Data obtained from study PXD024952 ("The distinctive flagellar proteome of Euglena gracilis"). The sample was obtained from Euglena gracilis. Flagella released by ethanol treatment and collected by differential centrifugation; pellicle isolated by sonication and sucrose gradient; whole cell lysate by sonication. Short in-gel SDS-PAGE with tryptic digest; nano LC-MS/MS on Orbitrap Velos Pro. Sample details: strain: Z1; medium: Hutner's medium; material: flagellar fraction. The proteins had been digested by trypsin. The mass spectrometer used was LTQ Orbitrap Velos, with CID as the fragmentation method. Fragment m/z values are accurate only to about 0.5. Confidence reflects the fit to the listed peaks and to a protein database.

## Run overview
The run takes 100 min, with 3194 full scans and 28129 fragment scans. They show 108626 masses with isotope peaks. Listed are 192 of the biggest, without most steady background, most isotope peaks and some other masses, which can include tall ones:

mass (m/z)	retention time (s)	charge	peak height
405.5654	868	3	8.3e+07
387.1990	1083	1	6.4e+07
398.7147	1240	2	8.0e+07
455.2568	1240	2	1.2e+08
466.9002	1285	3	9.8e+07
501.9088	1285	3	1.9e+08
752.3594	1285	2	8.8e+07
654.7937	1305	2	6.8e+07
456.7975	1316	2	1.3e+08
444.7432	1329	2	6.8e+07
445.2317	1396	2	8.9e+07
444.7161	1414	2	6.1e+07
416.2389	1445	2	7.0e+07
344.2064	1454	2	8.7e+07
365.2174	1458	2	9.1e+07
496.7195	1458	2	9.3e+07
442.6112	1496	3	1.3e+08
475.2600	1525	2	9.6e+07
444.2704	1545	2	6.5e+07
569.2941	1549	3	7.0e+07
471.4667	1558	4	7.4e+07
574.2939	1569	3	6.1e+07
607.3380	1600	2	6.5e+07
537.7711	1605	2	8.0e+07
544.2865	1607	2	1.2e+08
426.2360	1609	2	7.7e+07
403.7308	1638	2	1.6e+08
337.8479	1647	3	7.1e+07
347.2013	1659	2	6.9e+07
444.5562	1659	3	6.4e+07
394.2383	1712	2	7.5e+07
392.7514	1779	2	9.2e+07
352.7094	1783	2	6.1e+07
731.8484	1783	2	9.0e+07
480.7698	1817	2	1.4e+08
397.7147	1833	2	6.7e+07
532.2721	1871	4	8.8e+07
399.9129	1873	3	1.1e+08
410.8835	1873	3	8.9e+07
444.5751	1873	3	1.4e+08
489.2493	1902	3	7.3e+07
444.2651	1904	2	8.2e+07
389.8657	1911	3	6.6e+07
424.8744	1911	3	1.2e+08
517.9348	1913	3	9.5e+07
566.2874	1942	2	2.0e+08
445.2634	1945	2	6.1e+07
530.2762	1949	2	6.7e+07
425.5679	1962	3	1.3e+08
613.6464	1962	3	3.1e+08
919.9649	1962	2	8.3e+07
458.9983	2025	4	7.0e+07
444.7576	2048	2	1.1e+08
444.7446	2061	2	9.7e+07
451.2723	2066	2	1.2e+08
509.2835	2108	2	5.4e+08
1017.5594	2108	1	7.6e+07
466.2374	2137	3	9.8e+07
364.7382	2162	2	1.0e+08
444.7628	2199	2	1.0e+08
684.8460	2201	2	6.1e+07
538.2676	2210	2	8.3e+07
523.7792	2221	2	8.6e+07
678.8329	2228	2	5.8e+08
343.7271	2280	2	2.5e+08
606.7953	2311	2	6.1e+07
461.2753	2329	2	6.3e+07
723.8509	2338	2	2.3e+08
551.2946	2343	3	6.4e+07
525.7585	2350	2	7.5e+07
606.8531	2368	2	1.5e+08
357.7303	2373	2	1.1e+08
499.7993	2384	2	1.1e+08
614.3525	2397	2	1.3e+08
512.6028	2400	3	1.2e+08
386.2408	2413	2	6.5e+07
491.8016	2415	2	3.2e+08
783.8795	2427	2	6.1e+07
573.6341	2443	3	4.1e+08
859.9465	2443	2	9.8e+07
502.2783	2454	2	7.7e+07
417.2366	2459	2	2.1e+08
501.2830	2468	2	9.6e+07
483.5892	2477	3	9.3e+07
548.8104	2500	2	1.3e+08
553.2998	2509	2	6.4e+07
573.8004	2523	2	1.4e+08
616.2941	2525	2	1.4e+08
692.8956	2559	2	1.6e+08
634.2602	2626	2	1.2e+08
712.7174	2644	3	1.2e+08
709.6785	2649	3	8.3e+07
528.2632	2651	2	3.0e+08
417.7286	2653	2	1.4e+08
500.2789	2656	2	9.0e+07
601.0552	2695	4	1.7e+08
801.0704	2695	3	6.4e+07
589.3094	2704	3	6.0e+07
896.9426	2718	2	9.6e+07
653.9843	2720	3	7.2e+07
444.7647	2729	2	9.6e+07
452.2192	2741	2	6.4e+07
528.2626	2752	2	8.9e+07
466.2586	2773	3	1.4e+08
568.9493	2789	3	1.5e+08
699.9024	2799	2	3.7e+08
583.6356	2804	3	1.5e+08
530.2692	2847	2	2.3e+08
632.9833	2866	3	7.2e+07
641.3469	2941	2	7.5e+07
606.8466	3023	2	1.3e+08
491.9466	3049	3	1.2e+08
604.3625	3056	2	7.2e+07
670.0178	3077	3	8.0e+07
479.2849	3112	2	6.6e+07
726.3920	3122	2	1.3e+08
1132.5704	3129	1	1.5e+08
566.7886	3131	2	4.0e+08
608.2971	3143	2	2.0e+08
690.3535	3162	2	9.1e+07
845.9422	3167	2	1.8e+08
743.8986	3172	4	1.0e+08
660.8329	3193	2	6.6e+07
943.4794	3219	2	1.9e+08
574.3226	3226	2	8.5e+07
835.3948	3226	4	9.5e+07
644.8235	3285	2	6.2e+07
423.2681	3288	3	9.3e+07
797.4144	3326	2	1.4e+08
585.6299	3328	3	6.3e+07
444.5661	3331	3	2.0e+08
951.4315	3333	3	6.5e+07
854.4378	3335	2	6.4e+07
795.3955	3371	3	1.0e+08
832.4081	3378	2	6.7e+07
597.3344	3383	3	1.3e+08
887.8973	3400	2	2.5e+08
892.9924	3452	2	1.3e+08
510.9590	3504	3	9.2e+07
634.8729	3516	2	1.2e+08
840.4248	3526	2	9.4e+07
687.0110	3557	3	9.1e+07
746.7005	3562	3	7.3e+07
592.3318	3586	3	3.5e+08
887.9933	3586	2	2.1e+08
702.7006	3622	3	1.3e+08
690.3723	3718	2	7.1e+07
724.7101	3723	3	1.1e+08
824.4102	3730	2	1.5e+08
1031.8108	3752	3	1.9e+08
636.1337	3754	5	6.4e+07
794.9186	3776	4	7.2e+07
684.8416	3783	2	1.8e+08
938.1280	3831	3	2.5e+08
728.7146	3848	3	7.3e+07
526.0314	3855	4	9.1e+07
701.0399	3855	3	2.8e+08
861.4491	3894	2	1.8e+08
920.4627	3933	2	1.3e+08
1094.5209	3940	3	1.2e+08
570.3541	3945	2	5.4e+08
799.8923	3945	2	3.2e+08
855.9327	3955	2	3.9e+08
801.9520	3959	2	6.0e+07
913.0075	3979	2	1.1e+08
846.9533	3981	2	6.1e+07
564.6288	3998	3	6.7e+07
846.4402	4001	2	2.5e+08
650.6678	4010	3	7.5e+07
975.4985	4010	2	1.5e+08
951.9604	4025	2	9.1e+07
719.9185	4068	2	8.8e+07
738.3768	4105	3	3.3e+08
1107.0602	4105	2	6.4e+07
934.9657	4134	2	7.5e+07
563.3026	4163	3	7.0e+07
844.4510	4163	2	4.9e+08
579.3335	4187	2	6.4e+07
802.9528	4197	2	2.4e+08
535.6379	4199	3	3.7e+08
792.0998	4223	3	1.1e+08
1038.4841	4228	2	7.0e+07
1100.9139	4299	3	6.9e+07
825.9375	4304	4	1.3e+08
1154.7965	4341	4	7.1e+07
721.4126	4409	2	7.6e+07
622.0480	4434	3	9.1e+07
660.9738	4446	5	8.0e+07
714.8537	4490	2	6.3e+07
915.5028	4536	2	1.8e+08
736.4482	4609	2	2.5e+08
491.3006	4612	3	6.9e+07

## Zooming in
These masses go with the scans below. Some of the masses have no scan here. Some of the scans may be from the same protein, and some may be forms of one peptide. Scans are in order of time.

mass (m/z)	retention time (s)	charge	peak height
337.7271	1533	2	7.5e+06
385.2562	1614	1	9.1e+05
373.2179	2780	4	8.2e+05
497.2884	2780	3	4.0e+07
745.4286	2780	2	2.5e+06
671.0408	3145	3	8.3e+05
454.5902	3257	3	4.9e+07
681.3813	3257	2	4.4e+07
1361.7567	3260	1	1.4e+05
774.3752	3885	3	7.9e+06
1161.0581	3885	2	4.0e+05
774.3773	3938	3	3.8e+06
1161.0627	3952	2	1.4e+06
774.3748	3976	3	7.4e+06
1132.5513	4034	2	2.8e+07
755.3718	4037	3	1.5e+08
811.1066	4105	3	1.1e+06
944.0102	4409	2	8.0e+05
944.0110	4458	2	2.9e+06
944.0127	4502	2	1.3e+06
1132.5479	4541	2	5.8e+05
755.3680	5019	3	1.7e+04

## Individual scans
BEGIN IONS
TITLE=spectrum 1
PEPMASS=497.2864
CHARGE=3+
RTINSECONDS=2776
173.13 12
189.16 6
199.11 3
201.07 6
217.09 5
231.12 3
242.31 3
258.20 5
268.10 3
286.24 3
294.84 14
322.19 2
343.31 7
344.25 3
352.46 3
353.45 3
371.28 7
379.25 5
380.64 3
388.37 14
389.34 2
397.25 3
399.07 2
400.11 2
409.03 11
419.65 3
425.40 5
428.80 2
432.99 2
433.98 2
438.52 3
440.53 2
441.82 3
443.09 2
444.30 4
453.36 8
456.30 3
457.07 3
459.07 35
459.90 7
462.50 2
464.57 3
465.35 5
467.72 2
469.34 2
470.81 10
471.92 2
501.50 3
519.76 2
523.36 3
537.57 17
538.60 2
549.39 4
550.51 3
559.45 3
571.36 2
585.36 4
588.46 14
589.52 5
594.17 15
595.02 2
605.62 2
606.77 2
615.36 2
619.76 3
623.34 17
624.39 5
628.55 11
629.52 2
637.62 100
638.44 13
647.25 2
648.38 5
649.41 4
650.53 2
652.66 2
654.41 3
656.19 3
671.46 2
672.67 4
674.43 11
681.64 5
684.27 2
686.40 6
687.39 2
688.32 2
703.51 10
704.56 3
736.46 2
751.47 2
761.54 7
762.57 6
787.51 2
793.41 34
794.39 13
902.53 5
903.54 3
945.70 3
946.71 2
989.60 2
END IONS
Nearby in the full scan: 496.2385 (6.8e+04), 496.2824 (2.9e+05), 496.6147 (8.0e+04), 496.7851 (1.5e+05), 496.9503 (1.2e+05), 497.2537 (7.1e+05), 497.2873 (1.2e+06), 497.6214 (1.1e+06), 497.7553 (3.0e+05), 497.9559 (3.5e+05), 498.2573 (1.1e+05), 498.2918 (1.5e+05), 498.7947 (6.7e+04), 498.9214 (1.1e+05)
Likeliest peptide: DTSIKEIDSLLKK (prob. 0.99)
From: Glyceraldehyde-3-phosphate dehydrogenase (gapC, Q43311, Euglena gracilis)
Assigned peaks: 189.16 = a_2; 217.09 = b_2; 294.84 = y_5^2; 388.37 = y_3; 389.34 = y_3 isotope; 409.03 = y_7^2; 459.07 = y_12^3; 501.50 = y_4; 537.57 = y_9^2; 588.46 = y_5; 589.52 = y_5 isotope; 594.17 = y_10^2; 628.55 = y_11-H2O^2; 637.62 = y_11^2; 674.43 = b_6; 703.51 = y_6; 704.56 = y_6 isotope; 787.51 = b_7; 902.53 = b_8; 903.54 = b_8 isotope; 945.70 = y_8; 946.71 = y_8 isotope; 989.60 = b_9

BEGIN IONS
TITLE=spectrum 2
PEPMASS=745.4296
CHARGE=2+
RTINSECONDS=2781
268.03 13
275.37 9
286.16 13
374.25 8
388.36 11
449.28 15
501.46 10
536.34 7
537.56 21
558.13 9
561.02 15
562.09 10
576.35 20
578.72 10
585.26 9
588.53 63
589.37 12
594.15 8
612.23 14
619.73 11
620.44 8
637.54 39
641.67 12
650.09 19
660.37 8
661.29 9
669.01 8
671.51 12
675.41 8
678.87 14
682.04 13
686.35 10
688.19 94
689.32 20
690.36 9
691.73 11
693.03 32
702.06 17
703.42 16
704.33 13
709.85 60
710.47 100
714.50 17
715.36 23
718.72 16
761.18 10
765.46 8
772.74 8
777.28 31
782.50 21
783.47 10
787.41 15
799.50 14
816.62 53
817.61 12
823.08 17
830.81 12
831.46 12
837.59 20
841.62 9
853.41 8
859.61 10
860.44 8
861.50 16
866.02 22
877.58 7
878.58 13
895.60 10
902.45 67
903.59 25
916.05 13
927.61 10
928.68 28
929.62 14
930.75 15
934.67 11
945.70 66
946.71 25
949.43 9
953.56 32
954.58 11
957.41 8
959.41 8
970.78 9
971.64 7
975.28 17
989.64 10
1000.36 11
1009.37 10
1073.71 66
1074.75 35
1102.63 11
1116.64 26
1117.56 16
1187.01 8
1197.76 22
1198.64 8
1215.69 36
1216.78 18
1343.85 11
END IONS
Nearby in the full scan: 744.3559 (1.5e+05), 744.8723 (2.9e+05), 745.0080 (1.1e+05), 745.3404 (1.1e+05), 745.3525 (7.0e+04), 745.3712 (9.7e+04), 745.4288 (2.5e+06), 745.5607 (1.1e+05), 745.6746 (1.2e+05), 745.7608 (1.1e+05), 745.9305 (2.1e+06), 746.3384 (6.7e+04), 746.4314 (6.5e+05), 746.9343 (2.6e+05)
Same neutral mass as scan 1, at another charge and at about the same time. The peaks in common include scan 1's y_3, y_4, y_5, y_6, y_8, y_9^2, y_10^2 and y_11^2.
Likeliest peptide: DTSIKEIDSLLKK (prob. 0.99)
From: Glyceraldehyde-3-phosphate dehydrogenase (gapC, Q43311, Euglena gracilis)
Assigned peaks: 275.37 = y_2; 286.16 = b_3-H2O; 388.36 = y_3; 501.46 = y_4; 537.56 = y_9^2; 588.53 = y_5; 589.37 = y_5 isotope; 594.15 = y_10^2; 637.54 = y_11^2; 688.19 = y_12^2; 703.42 = y_6; 787.41 = b_7; 816.62 = y_7; 817.61 = y_7 isotope; 902.45 = b_8; 903.59 = b_8 isotope; 927.61 = y_8-H2O; 945.70 = y_8; 946.71 = y_8 isotope; 989.64 = b_9; 1073.71 = y_9; 1074.75 = y_9 isotope; 1102.63 = b_10; 1197.76 = b_11-H2O; 1215.69 = b_11; 1216.78 = b_11 isotope; 1343.85 = b_12

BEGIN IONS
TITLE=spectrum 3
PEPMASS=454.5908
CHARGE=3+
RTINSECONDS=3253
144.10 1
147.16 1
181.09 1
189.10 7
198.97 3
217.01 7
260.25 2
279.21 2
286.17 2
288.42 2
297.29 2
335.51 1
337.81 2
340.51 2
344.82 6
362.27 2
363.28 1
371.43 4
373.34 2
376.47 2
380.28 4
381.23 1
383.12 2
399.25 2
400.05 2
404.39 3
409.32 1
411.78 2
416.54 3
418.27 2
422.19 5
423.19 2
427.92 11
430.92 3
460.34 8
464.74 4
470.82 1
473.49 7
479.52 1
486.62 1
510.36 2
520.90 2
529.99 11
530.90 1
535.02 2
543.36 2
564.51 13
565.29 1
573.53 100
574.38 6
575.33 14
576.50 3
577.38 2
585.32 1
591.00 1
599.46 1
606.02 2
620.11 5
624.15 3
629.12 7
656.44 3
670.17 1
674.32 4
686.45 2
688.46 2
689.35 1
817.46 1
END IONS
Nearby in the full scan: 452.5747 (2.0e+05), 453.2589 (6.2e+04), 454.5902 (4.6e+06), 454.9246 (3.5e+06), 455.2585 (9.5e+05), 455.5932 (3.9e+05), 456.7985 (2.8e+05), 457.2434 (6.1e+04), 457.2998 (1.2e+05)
Relative to scan 1, this peptide measures about 128.09 Da lighter. The peaks in common include scan 1's b_2 and b_6. Shifted by that mass, divided by the ion's charge: that scan's y_4 to 373.34 (y_3 here), y_5 to 460.34 (y_4 here), y_6 to 575.33 (y_5 here), y_7^2 to 344.82 (y_6^2 here), y_9^2 to 473.49 (y_8^2 here).
Likeliest peptide: DTSIKEIDSLLK (prob. 0.99)
From: Glyceraldehyde-3-phosphate dehydrogenase (gapC, Q43311, Euglena gracilis)
Assigned peaks: 189.10 = a_2; 198.97 = b_2-H2O; 217.01 = b_2; 286.17 = b_3-H2O; 344.82 = y_6^2; 373.34 = y_3; 460.34 = y_4; 473.49 = y_8^2; 529.99 = y_9^2; 564.51 = y_10-H2O^2; 573.53 = y_10^2; 575.33 = y_5; 576.50 = y_5 isotope; 624.15 = y_11^2; 674.32 = b_6

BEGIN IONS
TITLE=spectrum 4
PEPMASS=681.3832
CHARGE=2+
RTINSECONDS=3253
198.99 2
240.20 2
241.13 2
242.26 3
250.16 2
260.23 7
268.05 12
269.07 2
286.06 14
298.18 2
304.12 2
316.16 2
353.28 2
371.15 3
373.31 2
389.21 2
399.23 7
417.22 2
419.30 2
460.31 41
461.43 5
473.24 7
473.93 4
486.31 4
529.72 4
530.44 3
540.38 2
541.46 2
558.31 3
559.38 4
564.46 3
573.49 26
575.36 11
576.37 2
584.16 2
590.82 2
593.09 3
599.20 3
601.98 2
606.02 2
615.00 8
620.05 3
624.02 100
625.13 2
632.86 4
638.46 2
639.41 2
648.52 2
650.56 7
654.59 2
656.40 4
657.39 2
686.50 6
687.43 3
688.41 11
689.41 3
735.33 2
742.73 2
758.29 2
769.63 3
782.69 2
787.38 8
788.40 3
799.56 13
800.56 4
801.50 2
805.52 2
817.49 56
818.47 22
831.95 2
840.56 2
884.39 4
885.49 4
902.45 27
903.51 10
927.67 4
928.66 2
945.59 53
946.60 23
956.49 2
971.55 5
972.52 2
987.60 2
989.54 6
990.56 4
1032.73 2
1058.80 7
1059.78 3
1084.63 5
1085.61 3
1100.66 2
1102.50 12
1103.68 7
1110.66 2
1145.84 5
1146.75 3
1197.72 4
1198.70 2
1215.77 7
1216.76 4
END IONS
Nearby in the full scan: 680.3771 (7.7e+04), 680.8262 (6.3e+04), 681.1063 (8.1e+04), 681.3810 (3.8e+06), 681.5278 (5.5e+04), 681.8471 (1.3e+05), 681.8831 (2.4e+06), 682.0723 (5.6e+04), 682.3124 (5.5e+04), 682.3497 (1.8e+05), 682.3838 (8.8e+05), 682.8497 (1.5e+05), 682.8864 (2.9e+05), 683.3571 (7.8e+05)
The same neutral mass as scan 3, at another charge and at about the same time. The peaks in common include that scan's y_3, y_4, y_5, y_10^2 and y_11^2.
Likeliest peptide: DTSIKEIDSLLK (prob. 0.99)
From: Glyceraldehyde-3-phosphate dehydrogenase (gapC, Q43311, Euglena gracilis)
Assigned peaks: 242.26 = y_2-H2O; 260.23 = y_2; 286.06 = b_3-H2O; 304.12 = b_3; 373.31 = y_3; 399.23 = b_4-H2O; 417.22 = b_4; 460.31 = y_4; 461.43 = y_4 isotope; 558.31 = y_5-NH3; 573.49 = y_10^2; 575.36 = y_5; 576.37 = y_5 isotope; 615.00 = y_11-H2O^2; 624.02 = y_11^2; 656.40 = b_6-H2O; 688.41 = y_6; 689.41 = y_6 isotope; 787.38 = b_7; 788.40 = b_7 isotope; 799.56 = y_7-H2O; 800.56 = y_7-H2O isotope; 817.49 = y_7; 818.47 = y_7 isotope; 884.39 = b_8-H2O; 885.49 = b_8-NH3; 902.45 = b_8; 903.51 = b_8 isotope; 927.67 = y_8-H2O; 928.66 = y_8-H2O isotope; 945.59 = y_8; 946.60 = y_8 isotope; 971.55 = b_9-H2O; 989.54 = b_9; 990.56 = b_9 isotope; 1058.80 = y_9; 1059.78 = y_9 isotope; 1084.63 = b_10-H2O; 1102.50 = b_10; 1103.68 = b_10 isotope; 1145.84 = y_10; 1146.75 = y_10 isotope; 1197.72 = b_11-H2O; 1215.77 = b_11; 1216.76 = b_11 isotope

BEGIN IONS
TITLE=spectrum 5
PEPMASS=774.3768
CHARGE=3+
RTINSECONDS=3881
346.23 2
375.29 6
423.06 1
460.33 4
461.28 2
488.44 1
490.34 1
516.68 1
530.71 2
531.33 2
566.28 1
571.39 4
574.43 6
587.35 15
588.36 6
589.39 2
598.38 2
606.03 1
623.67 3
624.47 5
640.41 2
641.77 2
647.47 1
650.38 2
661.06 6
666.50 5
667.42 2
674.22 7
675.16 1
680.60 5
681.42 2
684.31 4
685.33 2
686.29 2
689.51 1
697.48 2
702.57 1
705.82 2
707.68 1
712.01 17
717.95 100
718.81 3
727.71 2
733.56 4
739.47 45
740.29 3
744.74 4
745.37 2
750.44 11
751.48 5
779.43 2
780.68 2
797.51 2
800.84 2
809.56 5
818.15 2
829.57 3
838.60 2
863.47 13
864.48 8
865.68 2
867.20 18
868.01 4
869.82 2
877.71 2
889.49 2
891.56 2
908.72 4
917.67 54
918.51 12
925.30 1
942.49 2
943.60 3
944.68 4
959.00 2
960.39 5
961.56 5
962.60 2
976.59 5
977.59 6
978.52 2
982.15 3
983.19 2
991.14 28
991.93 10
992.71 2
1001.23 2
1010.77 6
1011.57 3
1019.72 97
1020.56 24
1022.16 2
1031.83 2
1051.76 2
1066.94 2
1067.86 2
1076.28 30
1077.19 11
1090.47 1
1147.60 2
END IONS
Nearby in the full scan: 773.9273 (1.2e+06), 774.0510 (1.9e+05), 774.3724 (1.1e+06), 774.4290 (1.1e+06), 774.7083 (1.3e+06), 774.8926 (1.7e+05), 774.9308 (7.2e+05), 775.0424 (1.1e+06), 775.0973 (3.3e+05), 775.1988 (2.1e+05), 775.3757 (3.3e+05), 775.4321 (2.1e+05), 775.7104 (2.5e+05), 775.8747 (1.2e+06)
Likeliest peptide: GILGFTDEELVSTDFVHD[Carbamidomethyl]NR (prob. 0.50) or GILGFTDEELVSTDFVH[Carbamidomethyl]DNR (prob. 0.15) or none of these (prob. 0.35)
These differ only in where the modification sits.
From: Glyceraldehyde-3-phosphate dehydrogenase (gapC, Q43311, Euglena gracilis), if the peptide is right
Assigned peaks for the first candidate: 697.48 = y_5; 712.01 = y_18-H2O^3 or y_18-NH3^3; 717.95 = y_18^3; 739.47 = b_14^2; 809.56 = y_13^2; 867.20 = y_14^2; 917.67 = y_15^2; 991.14 = y_16^2; 1019.72 = y_17^2; 1076.28 = y_18^2

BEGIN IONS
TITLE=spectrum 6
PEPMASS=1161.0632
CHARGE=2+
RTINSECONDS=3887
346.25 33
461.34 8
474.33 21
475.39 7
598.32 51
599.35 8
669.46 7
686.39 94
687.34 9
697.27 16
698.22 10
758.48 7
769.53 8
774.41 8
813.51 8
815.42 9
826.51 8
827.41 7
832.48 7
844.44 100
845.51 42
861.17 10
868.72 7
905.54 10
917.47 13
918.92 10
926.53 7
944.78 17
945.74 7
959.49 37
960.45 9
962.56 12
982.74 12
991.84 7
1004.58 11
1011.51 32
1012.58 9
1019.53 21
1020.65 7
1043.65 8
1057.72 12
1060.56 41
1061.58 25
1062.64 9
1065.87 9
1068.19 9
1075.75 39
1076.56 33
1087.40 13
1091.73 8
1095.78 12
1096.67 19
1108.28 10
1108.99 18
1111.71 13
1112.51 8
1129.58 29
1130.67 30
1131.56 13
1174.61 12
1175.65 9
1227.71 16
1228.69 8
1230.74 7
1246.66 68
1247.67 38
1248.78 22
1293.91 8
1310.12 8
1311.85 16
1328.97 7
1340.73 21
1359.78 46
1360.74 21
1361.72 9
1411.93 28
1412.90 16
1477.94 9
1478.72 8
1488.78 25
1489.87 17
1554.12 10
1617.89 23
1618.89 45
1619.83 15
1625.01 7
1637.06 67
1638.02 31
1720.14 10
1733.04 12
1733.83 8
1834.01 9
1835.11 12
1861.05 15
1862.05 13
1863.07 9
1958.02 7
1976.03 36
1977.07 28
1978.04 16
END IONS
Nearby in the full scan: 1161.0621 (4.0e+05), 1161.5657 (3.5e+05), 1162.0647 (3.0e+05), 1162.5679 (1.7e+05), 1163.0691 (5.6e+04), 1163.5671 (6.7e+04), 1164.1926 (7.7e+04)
Likeliest peptide: unknown

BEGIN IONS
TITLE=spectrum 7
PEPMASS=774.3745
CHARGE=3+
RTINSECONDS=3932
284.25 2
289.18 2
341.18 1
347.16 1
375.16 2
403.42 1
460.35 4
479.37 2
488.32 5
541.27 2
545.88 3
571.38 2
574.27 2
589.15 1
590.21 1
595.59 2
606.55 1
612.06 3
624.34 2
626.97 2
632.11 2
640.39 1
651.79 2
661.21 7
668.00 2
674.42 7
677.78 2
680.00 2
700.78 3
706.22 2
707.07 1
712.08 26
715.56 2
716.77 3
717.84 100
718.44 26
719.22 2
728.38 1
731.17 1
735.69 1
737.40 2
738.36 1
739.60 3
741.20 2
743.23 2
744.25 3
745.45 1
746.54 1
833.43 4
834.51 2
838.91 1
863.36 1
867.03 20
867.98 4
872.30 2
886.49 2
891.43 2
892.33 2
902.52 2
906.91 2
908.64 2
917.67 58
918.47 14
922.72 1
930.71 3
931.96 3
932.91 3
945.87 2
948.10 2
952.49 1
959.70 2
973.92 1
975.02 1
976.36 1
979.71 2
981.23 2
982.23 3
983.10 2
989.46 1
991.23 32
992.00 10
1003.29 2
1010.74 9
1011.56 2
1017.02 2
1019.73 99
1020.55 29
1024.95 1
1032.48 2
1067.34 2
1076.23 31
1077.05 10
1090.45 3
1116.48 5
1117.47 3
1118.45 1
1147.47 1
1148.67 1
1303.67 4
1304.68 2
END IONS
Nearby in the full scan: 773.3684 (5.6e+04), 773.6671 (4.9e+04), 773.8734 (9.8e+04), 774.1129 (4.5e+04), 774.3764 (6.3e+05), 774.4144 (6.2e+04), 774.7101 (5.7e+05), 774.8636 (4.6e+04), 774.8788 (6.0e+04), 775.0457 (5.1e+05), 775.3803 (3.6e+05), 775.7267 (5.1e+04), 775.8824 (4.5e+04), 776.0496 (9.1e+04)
Likeliest peptide: GILGFTD[Carbamidomethyl]EELVSTDFVHDNR (prob. 0.40) or GILGFTDEE[Carbamidomethyl]LVSTDFVHDNR (prob. 0.10) or GILGFTDEELVSTD[Carbamidomethyl]FVHDNR (prob. 0.10) or GILGFTDE[Carbamidomethyl]ELVSTDFVHDNR (prob. 0.05) or none of these (prob. 0.35)
These differ only in where the modification sits.
From: Glyceraldehyde-3-phosphate dehydrogenase (gapC, Q43311, Euglena gracilis), if the peptide is right
Assigned peaks for the first candidate: 284.25 = b_3; 488.32 = b_5; 541.27 = y_4; 545.88 = y_9^2; 712.08 = y_18-H2O^3 or y_18-NH3^3; 717.84 = y_18^3; 867.03 = y_14^2; 917.67 = y_15^2; 991.23 = y_16^2; 1010.74 = y_17-H2O^2; 1019.73 = y_17^2; 1076.23 = y_18^2; 1090.45 = y_9

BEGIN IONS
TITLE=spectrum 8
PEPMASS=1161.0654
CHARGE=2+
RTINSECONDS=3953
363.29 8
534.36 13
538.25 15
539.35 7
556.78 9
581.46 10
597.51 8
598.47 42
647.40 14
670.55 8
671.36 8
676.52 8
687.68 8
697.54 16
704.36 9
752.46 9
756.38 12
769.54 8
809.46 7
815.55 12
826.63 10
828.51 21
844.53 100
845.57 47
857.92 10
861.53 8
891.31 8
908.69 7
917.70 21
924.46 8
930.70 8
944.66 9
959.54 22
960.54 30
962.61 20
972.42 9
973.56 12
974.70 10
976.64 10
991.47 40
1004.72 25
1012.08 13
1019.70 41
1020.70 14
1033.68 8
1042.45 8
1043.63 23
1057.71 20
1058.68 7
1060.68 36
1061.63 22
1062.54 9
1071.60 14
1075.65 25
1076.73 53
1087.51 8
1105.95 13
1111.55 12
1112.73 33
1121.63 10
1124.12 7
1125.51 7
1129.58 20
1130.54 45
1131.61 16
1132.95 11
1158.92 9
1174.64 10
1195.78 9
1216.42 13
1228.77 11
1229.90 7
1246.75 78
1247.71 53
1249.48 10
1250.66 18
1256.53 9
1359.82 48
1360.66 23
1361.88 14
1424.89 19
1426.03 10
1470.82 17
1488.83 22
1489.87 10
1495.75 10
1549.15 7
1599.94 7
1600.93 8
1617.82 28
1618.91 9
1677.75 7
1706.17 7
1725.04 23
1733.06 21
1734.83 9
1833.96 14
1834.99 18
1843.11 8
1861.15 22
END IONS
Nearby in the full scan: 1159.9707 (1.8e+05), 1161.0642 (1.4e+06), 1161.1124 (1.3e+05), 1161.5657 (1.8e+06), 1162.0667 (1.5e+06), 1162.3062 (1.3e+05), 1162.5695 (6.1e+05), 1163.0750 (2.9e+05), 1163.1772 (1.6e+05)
Likeliest peptide: GILGFTDEELVSTDFVHD[Carbamidomethyl]NR (prob. 0.50) or GILGFTDEELVSTDFVH[Carbamidomethyl]DNR (prob. 0.20) or none of these (prob. 0.30)
These differ only in where the modification sits.
From: Glyceraldehyde-3-phosphate dehydrogenase (gapC, Q43311, Euglena gracilis), if the peptide is right
Assigned peaks for the first candidate: 598.47 = y_4; 676.52 = a_7; 697.54 = y_5; 704.36 = b_7; 809.46 = y_13^2; 815.55 = b_8-H2O; 844.53 = y_6; 845.57 = y_6 isotope; 908.69 = y_15-H2O^2; 917.70 = y_15^2; 944.66 = b_9-H2O; 959.54 = y_7; 962.61 = b_9; 1019.70 = y_17^2; 1043.63 = y_8-NH3; 1057.71 = b_10-H2O; 1060.68 = y_8; 1061.63 = y_8 isotope; 1075.65 = b_10; 1132.95 = y_19^2; 1174.64 = b_11; 1246.75 = y_10; 1247.71 = y_10 isotope; 1359.82 = y_11; 1360.66 = y_11 isotope; 1470.82 = y_12-H2O; 1488.83 = y_12; 1489.87 = y_12 isotope; 1599.94 = y_13-H2O; 1617.82 = y_13; 1618.91 = y_13 isotope; 1706.17 = b_16-H2O; 1733.06 = y_14; 1833.96 = y_15; 1834.99 = y_15 isotope; 1843.11 = b_17-H2O; 1861.15 = b_17

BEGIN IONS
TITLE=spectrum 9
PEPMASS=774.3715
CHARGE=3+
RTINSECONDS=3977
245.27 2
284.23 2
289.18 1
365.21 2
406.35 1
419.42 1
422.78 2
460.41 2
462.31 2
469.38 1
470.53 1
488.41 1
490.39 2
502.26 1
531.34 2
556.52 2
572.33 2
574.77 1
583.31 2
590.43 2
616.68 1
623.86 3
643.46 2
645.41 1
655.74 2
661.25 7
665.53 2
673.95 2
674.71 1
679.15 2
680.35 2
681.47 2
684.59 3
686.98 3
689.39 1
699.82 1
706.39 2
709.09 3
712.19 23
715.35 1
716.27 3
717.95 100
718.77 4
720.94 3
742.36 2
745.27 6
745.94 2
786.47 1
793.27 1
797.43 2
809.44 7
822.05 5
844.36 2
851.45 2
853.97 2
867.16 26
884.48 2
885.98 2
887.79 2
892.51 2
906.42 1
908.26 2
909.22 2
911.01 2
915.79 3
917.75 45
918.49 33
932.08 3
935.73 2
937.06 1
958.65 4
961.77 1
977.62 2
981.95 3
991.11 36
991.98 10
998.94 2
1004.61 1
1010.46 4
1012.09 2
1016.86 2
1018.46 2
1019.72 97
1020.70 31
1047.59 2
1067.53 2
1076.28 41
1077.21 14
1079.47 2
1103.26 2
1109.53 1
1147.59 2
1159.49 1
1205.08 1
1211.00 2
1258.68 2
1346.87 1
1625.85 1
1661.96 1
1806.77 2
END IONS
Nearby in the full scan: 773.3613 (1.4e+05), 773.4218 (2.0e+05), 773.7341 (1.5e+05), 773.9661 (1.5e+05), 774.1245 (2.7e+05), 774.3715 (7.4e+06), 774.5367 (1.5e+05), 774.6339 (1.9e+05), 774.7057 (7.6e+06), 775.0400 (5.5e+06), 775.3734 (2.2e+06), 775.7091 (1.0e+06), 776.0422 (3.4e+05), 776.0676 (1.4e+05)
Likeliest peptide: GILGFTDEELVSTDFVHD[Carbamidomethyl]NR (prob. 0.35) or GILGFTDEELVSTDFVH[Carbamidomethyl]DNR (prob. 0.35) or none of these (prob. 0.30)
These differ only in where the modification sits.
From: Glyceraldehyde-3-phosphate dehydrogenase (gapC, Q43311, Euglena gracilis), if the peptide is right
Assigned peaks for the first candidate: 422.78 = y_6^2; 623.86 = y_10^2; 661.25 = y_16^3; 717.95 = y_18^3; 745.27 = y_12^2; 809.44 = y_13^2; 867.16 = y_14^2; 917.75 = y_15^2; 981.95 = y_16-H2O^2; 991.11 = y_16^2; 1010.46 = y_17-H2O^2; 1016.86 = b_18^2; 1019.72 = y_17^2; 1076.28 = y_18^2; 1147.59 = y_9

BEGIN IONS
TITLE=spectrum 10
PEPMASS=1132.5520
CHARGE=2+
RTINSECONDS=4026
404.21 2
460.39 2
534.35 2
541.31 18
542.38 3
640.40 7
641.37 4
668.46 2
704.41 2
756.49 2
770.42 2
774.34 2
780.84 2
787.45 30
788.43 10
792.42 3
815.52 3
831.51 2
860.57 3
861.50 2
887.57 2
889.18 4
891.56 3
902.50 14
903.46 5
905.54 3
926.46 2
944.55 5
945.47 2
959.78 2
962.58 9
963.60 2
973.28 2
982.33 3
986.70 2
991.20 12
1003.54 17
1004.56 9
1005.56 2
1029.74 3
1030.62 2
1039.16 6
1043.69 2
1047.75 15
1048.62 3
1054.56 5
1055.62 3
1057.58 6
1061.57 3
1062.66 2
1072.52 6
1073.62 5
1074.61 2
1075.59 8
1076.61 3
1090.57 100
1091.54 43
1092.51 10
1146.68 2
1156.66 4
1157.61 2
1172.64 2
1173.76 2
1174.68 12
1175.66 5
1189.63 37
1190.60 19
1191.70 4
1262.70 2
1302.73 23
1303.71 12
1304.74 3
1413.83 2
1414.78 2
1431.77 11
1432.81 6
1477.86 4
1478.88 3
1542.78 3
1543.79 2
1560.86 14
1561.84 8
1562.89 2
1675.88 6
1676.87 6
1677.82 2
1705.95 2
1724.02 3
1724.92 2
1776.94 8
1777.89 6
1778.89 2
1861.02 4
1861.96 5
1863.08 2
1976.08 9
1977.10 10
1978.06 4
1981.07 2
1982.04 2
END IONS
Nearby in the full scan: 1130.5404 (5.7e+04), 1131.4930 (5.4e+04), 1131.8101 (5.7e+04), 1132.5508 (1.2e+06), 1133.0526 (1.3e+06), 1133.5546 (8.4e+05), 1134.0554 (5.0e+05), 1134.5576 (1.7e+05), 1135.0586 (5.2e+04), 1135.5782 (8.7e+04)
Likeliest peptide: GILGFTDEELVSTDFVHDNR (prob. 0.99)
From: Glyceraldehyde-3-phosphate dehydrogenase (gapC, Q43311, Euglena gracilis)
Assigned peaks: 404.21 = y_3; 541.31 = y_4; 542.38 = y_4 isotope; 640.40 = y_5; 641.37 = y_5 isotope; 704.41 = b_7; 787.45 = y_6; 788.43 = y_6 isotope; 815.52 = b_8-H2O; 889.18 = y_15^2; 902.50 = y_7; 903.46 = y_7 isotope; 944.55 = b_9-H2O; 962.58 = b_9; 963.60 = b_9 isotope; 991.20 = y_17^2; 1003.54 = y_8; 1004.56 = y_8 isotope; 1047.75 = y_18^2; 1057.58 = b_10-H2O; 1072.52 = y_9-H2O; 1075.59 = b_10; 1076.61 = b_10 isotope; 1090.57 = y_9; 1091.54 = y_9 isotope; 1156.66 = b_11-H2O; 1157.61 = b_11-H2O isotope; 1174.68 = b_11; 1175.66 = b_11 isotope; 1189.63 = y_10; 1190.60 = y_10 isotope; 1302.73 = y_11; 1303.71 = y_11 isotope; 1413.83 = y_12-H2O; 1414.78 = y_12-NH3; 1431.77 = y_12; 1432.81 = y_12 isotope; 1477.86 = b_14; 1478.88 = b_14 isotope; 1542.78 = y_13-H2O; 1560.86 = y_13; 1561.84 = y_13 isotope; 1675.88 = y_14; 1676.87 = y_14 isotope; 1705.95 = b_16-H2O; 1724.02 = b_16; 1724.92 = b_16 isotope; 1776.94 = y_15; 1777.89 = y_15 isotope; 1861.02 = b_17; 1861.96 = b_17 isotope; 1976.08 = b_18; 1977.10 = b_18 isotope; 1981.07 = y_17; 1982.04 = y_17 isotope

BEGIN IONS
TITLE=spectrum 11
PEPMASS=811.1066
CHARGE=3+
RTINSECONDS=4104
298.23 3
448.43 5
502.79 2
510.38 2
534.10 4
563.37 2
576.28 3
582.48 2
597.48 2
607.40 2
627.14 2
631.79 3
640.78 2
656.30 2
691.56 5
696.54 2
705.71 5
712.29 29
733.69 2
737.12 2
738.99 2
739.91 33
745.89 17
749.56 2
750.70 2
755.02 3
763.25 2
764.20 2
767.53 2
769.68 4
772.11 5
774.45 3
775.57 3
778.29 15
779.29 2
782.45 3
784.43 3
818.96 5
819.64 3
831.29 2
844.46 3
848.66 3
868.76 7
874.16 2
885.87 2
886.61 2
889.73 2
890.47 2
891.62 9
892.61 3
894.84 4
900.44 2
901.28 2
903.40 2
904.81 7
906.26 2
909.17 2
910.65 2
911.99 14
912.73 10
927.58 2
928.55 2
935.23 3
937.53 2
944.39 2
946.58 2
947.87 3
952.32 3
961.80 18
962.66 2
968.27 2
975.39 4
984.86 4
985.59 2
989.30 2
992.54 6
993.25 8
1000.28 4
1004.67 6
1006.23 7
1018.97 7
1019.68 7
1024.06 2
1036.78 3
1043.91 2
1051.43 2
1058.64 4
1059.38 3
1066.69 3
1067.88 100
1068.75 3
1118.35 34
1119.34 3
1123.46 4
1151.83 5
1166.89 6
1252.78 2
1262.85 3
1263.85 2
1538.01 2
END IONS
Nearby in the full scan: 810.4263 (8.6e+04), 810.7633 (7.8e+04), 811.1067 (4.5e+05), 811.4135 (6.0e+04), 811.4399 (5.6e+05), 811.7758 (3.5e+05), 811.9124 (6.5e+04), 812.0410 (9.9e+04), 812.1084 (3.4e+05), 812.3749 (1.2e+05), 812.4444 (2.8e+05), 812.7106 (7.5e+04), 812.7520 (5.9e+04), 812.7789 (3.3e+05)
Likeliest peptide: VPTPDVSVVD[Carbamidomethyl]LTFLAEKDTSIK (prob. 0.75) or none of these (prob. 0.25)
From: Glyceraldehyde-3-phosphate dehydrogenase (gapC, Q43311, Euglena gracilis), if the peptide is right
Assigned peaks: 298.23 = b_3; 448.43 = y_4; 510.38 = b_5; 627.14 = y_11^2; 691.56 = y_6; 696.54 = b_7; 712.29 = y_19^3; 739.91 = y_20-H2O^3; 745.89 = y_20^3; 769.68 = y_13^2; 778.29 = y_21^3; 868.76 = y_15^2; 891.62 = y_8; 892.61 = y_8 isotope; 911.99 = y_16^2; 935.23 = b_17^2; 961.80 = y_17^2; 1004.67 = y_9; 1066.69 = b_10; 1067.88 = y_19^2; 1118.35 = y_20^2; 1151.83 = y_10; 1166.89 = y_21^2; 1252.78 = y_11; 1538.01 = y_13

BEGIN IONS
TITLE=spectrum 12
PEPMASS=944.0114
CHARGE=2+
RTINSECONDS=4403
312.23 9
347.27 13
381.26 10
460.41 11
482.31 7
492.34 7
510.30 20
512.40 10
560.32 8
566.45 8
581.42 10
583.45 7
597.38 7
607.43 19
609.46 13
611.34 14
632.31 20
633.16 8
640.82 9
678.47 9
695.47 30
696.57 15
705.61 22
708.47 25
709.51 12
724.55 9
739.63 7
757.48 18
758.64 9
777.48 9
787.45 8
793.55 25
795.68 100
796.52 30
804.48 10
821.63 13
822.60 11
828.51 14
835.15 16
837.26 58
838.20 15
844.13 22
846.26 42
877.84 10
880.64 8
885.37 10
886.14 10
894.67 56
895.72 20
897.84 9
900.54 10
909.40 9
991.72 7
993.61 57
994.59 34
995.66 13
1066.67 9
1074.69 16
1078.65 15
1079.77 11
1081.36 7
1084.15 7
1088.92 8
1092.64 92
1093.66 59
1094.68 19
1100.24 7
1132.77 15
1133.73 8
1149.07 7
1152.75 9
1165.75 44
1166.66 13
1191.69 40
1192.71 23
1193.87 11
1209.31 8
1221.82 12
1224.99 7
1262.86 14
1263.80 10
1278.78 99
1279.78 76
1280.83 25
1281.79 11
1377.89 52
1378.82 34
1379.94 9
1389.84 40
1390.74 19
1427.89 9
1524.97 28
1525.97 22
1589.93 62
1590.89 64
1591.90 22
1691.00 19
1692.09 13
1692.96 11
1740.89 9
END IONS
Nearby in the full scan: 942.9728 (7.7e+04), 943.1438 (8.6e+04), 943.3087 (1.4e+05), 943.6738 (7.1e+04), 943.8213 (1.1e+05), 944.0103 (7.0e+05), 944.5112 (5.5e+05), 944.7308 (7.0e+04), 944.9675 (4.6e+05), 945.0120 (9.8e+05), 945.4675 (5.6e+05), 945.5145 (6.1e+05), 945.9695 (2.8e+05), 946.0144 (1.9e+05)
Likeliest peptide: VPTPDVSVVD[Carbamidomethyl]LTFLAEK (prob. 0.90)
From: Glyceraldehyde-3-phosphate dehydrogenase (gapC, Q43311, Euglena gracilis)
Assigned peaks: 347.27 = y_3; 460.41 = y_4; 482.31 = a_5; 492.34 = b_5-H2O; 510.30 = b_5; 581.42 = a_6; 607.43 = y_5; 609.46 = b_6; 678.47 = b_7-H2O; 708.47 = y_6; 709.51 = y_6 isotope; 777.48 = b_8-H2O; 795.68 = y_14^2; 804.48 = y_7-NH3; 821.63 = y_7; 846.26 = y_15^2; 894.67 = b_9 or y_16^2; 993.61 = y_8; 994.59 = y_8 isotope; 1066.67 = b_10; 1074.69 = y_9-H2O; 1092.64 = y_9; 1093.66 = y_9 isotope; 1191.69 = y_10; 1192.71 = y_10 isotope; 1278.78 = y_11; 1279.78 = y_11 isotope; 1377.89 = y_12; 1378.82 = y_12 isotope; 1427.89 = b_13; 1589.93 = y_14; 1590.89 = y_14 isotope; 1691.00 = y_15; 1692.09 = y_15 isotope; 1740.89 = b_16

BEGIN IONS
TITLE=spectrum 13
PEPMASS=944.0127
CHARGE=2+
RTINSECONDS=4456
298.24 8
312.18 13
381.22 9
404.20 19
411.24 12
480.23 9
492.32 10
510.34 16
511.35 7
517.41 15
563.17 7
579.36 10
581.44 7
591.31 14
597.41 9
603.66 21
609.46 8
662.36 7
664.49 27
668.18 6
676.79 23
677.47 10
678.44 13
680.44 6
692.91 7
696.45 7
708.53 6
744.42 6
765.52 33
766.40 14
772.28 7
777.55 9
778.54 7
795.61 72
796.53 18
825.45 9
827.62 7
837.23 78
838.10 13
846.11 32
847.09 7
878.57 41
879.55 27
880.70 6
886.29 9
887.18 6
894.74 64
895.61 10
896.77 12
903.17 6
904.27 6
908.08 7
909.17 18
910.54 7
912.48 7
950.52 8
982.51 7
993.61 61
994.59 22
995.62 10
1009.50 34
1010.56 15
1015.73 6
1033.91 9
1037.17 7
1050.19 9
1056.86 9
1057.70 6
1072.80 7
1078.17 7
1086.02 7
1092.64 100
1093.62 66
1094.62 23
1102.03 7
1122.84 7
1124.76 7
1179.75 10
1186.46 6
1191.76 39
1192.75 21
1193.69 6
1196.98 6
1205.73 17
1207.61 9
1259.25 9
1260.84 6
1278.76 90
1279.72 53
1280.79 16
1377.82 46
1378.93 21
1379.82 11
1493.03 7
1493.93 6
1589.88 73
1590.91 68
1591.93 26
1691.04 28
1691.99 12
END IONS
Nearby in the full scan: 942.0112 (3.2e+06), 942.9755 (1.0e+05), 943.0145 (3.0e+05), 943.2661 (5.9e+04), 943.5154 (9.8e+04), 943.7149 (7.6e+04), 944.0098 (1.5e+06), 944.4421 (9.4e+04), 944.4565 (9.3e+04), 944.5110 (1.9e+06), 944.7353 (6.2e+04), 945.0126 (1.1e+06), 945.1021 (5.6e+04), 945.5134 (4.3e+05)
The same precursor as scan 12. A modification may sit on another residue here, which would move the fragments between the two sites. Recurring here: that scan's y_8, y_9, y_10, y_11, y_12, y_14, y_15 and y_15^2.
Likeliest peptide: VPTPDVSVVDLTFLAE[Carbamidomethyl]K (prob. 0.65) or none of these (prob. 0.35)
From: Glyceraldehyde-3-phosphate dehydrogenase (gapC, Q43311, Euglena gracilis), if the peptide is right
Assigned peaks: 298.24 = b_3; 404.20 = y_3; 492.32 = b_5-H2O; 510.34 = b_5; 511.35 = b_5 isotope; 517.41 = y_4; 581.44 = a_6; 591.31 = b_6-H2O; 609.46 = b_6; 664.49 = y_5; 678.44 = b_7-H2O; 680.44 = y_12-H2O^2; 696.45 = b_7; 765.52 = y_6; 766.40 = y_6 isotope; 777.55 = b_8-H2O; 795.61 = y_14^2 or b_8; 846.11 = y_15^2; 878.57 = y_7; 879.55 = y_7 isotope; 894.74 = y_16^2; 993.61 = y_8; 994.59 = y_8 isotope; 1009.50 = b_10; 1010.56 = b_10 isotope; 1092.64 = y_9; 1093.62 = y_9 isotope; 1191.76 = y_10; 1192.75 = y_10 isotope; 1205.73 = b_12-H2O; 1260.84 = y_11-H2O; 1278.76 = y_11; 1279.72 = y_11 isotope; 1377.82 = y_12; 1378.93 = y_12 isotope; 1589.88 = y_14; 1590.91 = y_14 isotope; 1691.04 = y_15; 1691.99 = y_15 isotope

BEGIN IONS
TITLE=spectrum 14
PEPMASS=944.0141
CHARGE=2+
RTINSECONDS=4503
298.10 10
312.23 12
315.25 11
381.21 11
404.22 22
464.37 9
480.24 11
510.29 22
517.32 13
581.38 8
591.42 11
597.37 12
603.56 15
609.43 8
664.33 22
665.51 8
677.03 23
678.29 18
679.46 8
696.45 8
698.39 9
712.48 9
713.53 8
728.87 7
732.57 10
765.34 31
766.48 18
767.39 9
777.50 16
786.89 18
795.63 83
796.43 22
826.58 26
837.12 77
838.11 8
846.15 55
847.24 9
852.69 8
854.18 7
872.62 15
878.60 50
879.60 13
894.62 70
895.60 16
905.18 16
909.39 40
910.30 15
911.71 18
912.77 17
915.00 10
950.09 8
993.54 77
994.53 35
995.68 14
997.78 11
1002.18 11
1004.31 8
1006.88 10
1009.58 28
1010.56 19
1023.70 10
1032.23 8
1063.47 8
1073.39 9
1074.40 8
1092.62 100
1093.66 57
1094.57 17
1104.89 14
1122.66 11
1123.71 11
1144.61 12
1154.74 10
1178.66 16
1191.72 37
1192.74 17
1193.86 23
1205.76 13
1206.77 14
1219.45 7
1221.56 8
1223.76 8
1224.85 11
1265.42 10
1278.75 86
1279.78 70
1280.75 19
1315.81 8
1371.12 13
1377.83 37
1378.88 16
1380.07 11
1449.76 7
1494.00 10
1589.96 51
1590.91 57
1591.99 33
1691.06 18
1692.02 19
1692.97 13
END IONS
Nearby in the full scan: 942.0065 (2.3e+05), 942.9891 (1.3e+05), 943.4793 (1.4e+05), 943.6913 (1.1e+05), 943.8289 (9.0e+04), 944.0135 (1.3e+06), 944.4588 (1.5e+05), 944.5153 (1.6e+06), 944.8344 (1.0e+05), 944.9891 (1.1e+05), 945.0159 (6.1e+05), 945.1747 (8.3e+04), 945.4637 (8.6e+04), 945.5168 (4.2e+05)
The same precursor as scan 12, but 2 min later. A modification may sit on another residue here, which would move the fragments between the two sites. Recurring here: scan 12's y_9, y_10, y_11, y_12, y_14, y_14^2, y_15 and y_15^2.
Likeliest peptide: VPTPDVSVVDLTFLAE[Carbamidomethyl]K (prob. 0.60) or none of these (prob. 0.40)
From: Glyceraldehyde-3-phosphate dehydrogenase (gapC, Q43311, Euglena gracilis), if the peptide is right
Assigned peaks: 298.10 = b_3; 315.25 = y_2-H2O; 404.22 = y_3; 510.29 = b_5; 517.32 = y_4; 581.38 = a_6; 591.42 = b_6-H2O; 609.43 = b_6; 664.33 = y_5; 665.51 = y_5 isotope; 696.45 = b_7; 765.34 = y_6; 766.48 = y_6 isotope; 777.50 = b_8-H2O; 795.63 = y_14^2; 846.15 = y_15^2; 878.60 = y_7; 879.60 = y_7 isotope; 894.62 = b_9 or y_16^2; 993.54 = y_8; 994.53 = y_8 isotope; 1009.58 = b_10; 1010.56 = b_10 isotope; 1092.62 = y_9; 1093.66 = y_9 isotope; 1122.66 = b_11; 1191.72 = y_10; 1192.74 = y_10 isotope; 1205.76 = b_12-H2O; 1223.76 = b_12; 1278.75 = y_11; 1279.78 = y_11 isotope; 1377.83 = y_12; 1378.88 = y_12 isotope; 1589.96 = y_14; 1590.91 = y_14 isotope; 1691.06 = y_15; 1692.02 = y_15 isotope

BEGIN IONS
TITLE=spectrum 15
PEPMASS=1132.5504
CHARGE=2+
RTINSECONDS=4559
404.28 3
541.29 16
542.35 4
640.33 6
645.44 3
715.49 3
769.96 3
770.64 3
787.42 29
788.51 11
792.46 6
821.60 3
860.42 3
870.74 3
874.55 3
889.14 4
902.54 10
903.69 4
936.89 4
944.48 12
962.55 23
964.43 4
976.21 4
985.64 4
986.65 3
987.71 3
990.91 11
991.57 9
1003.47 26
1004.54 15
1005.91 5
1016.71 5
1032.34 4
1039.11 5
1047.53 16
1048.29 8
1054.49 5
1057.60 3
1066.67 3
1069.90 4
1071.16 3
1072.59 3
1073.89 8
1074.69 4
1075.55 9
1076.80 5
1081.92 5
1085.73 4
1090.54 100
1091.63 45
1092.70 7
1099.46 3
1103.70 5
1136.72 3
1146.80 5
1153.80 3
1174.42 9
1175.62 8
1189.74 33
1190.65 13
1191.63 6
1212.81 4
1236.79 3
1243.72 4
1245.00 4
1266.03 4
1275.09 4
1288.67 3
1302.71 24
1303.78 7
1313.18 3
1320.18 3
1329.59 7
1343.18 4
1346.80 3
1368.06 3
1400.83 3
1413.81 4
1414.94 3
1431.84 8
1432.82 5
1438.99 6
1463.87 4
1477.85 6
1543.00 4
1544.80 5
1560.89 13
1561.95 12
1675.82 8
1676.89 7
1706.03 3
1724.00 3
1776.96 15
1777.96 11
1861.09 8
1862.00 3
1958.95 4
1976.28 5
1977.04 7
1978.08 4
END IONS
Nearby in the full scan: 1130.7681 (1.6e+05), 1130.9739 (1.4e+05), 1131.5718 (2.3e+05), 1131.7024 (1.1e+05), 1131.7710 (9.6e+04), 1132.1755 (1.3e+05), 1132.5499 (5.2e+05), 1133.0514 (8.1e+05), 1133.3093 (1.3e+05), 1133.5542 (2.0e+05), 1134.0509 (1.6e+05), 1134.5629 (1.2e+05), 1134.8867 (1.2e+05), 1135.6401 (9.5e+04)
The same precursor as scan 10, but 9 min later. Shared peaks include that scan's y_10, y_11, y_12, y_13, y_14, y_15, y_17^2 and y_18^2.
Likeliest peptide: GILGFTDEELVSTDFVHDNR (prob. 0.99)
From: Glyceraldehyde-3-phosphate dehydrogenase (gapC, Q43311, Euglena gracilis)
Assigned peaks: 404.28 = y_3; 541.29 = y_4; 542.35 = y_4 isotope; 640.33 = y_5; 787.42 = y_6; 788.51 = y_6 isotope; 902.54 = y_7; 903.69 = y_7 isotope; 944.48 = b_9-H2O; 962.55 = b_9; 990.91 = y_17^2; 1003.47 = y_8; 1004.54 = y_8 isotope; 1047.53 = y_18^2; 1057.60 = b_10-H2O; 1072.59 = y_9-H2O; 1075.55 = b_10; 1090.54 = y_9; 1091.63 = y_9 isotope; 1189.74 = y_10; 1190.65 = y_10 isotope; 1243.72 = b_12-H2O; 1302.71 = y_11; 1303.78 = y_11 isotope; 1413.81 = y_12-H2O; 1414.94 = y_12-H2O isotope; 1431.84 = y_12; 1432.82 = y_12 isotope; 1477.85 = b_14; 1560.89 = y_13; 1561.95 = y_13 isotope; 1675.82 = y_14; 1676.89 = y_14 isotope; 1724.00 = b_16; 1776.96 = y_15; 1777.96 = y_15 isotope; 1861.09 = b_17; 1862.00 = b_17 isotope

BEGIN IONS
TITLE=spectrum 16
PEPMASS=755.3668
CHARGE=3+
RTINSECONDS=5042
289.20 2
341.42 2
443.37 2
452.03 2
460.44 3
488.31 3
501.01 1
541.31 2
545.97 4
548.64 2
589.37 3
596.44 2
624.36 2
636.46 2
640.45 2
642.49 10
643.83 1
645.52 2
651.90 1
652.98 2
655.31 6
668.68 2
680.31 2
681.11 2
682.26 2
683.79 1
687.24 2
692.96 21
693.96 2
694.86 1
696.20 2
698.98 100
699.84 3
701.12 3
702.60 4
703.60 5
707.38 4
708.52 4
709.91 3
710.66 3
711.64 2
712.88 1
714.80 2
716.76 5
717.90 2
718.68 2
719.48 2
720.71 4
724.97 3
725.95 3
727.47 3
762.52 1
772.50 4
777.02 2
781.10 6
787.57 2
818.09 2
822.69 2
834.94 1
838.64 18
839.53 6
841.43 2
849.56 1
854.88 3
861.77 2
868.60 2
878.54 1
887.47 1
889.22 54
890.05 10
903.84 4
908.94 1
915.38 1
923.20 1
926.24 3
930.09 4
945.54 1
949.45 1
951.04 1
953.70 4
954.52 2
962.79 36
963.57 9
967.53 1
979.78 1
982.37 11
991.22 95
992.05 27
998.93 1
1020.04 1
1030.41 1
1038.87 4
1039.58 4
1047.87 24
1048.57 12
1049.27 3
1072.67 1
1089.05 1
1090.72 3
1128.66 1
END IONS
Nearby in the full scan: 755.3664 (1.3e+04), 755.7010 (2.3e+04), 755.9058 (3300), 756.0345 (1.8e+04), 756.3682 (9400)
Same neutral mass as scan 15, in a different charge state, but 8 min later. The peaks in common include that scan's y_4, y_17^2 and y_18^2.
Likeliest peptide: GILGFTDEELVSTDFVHDNR (prob. 0.99)
From: Glyceraldehyde-3-phosphate dehydrogenase (gapC, Q43311, Euglena gracilis)
Assigned peaks: 289.20 = y_2; 488.31 = b_5; 541.31 = y_4; 589.37 = b_6; 698.98 = y_18^3; 781.10 = y_13^2; 838.64 = y_14^2; 889.22 = y_15^2; 962.79 = y_16^2; 982.37 = y_17-H2O^2 or y_17-NH3^2; 991.22 = y_17^2; 1047.87 = y_18^2

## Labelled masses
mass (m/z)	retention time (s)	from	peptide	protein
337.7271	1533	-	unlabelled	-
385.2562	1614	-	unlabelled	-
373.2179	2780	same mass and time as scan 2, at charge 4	DTSIKEIDSLLKK	gapC
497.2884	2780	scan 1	DTSIKEIDSLLKK	gapC
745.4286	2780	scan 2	DTSIKEIDSLLKK	gapC
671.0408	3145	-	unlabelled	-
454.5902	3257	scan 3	DTSIKEIDSLLK	gapC
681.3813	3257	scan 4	DTSIKEIDSLLK	gapC
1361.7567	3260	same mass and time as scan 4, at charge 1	DTSIKEIDSLLK	gapC
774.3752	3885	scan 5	GILGFTDEELVSTDFVHD[Carbamidomethyl]NR (only a guess)	gapC, if the peptide is right
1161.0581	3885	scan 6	unlabelled	-
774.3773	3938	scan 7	GILGFTD[Carbamidomethyl]EELVSTDFVHDNR (only a guess)	gapC, if the peptide is right
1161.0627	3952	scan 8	GILGFTDEELVSTDFVHD[Carbamidomethyl]NR (uncertain)	gapC, if the peptide is right
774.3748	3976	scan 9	GILGFTDEELVSTDFVHD[Carbamidomethyl]NR (only a guess)	gapC, if the peptide is right
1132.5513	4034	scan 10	GILGFTDEELVSTDFVHDNR	gapC
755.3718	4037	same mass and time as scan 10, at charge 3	GILGFTDEELVSTDFVHDNR	gapC
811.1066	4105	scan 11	VPTPDVSVVD[Carbamidomethyl]LTFLAEKDTSIK (uncertain)	gapC, if the peptide is right
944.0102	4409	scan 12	VPTPDVSVVD[Carbamidomethyl]LTFLAEK	gapC
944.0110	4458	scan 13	VPTPDVSVVDLTFLAE[Carbamidomethyl]K (uncertain)	gapC, if the peptide is right
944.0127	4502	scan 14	VPTPDVSVVDLTFLAE[Carbamidomethyl]K (uncertain)	gapC, if the peptide is right
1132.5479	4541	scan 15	GILGFTDEELVSTDFVHDNR	gapC
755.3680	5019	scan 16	GILGFTDEELVSTDFVHDNR	gapC

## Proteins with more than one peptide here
- Scans 1, 2, 3, 4, 10, 12, 15 and 16: 4 peptides of Glyceraldehyde-3-phosphate dehydrogenase (gapC, Q43311, Euglena gracilis). These scans cover residues 250-279 and 287-306 of its 353 residues. Scans 5, 7, 8, 9, 11, 13 and 14 may belong here too.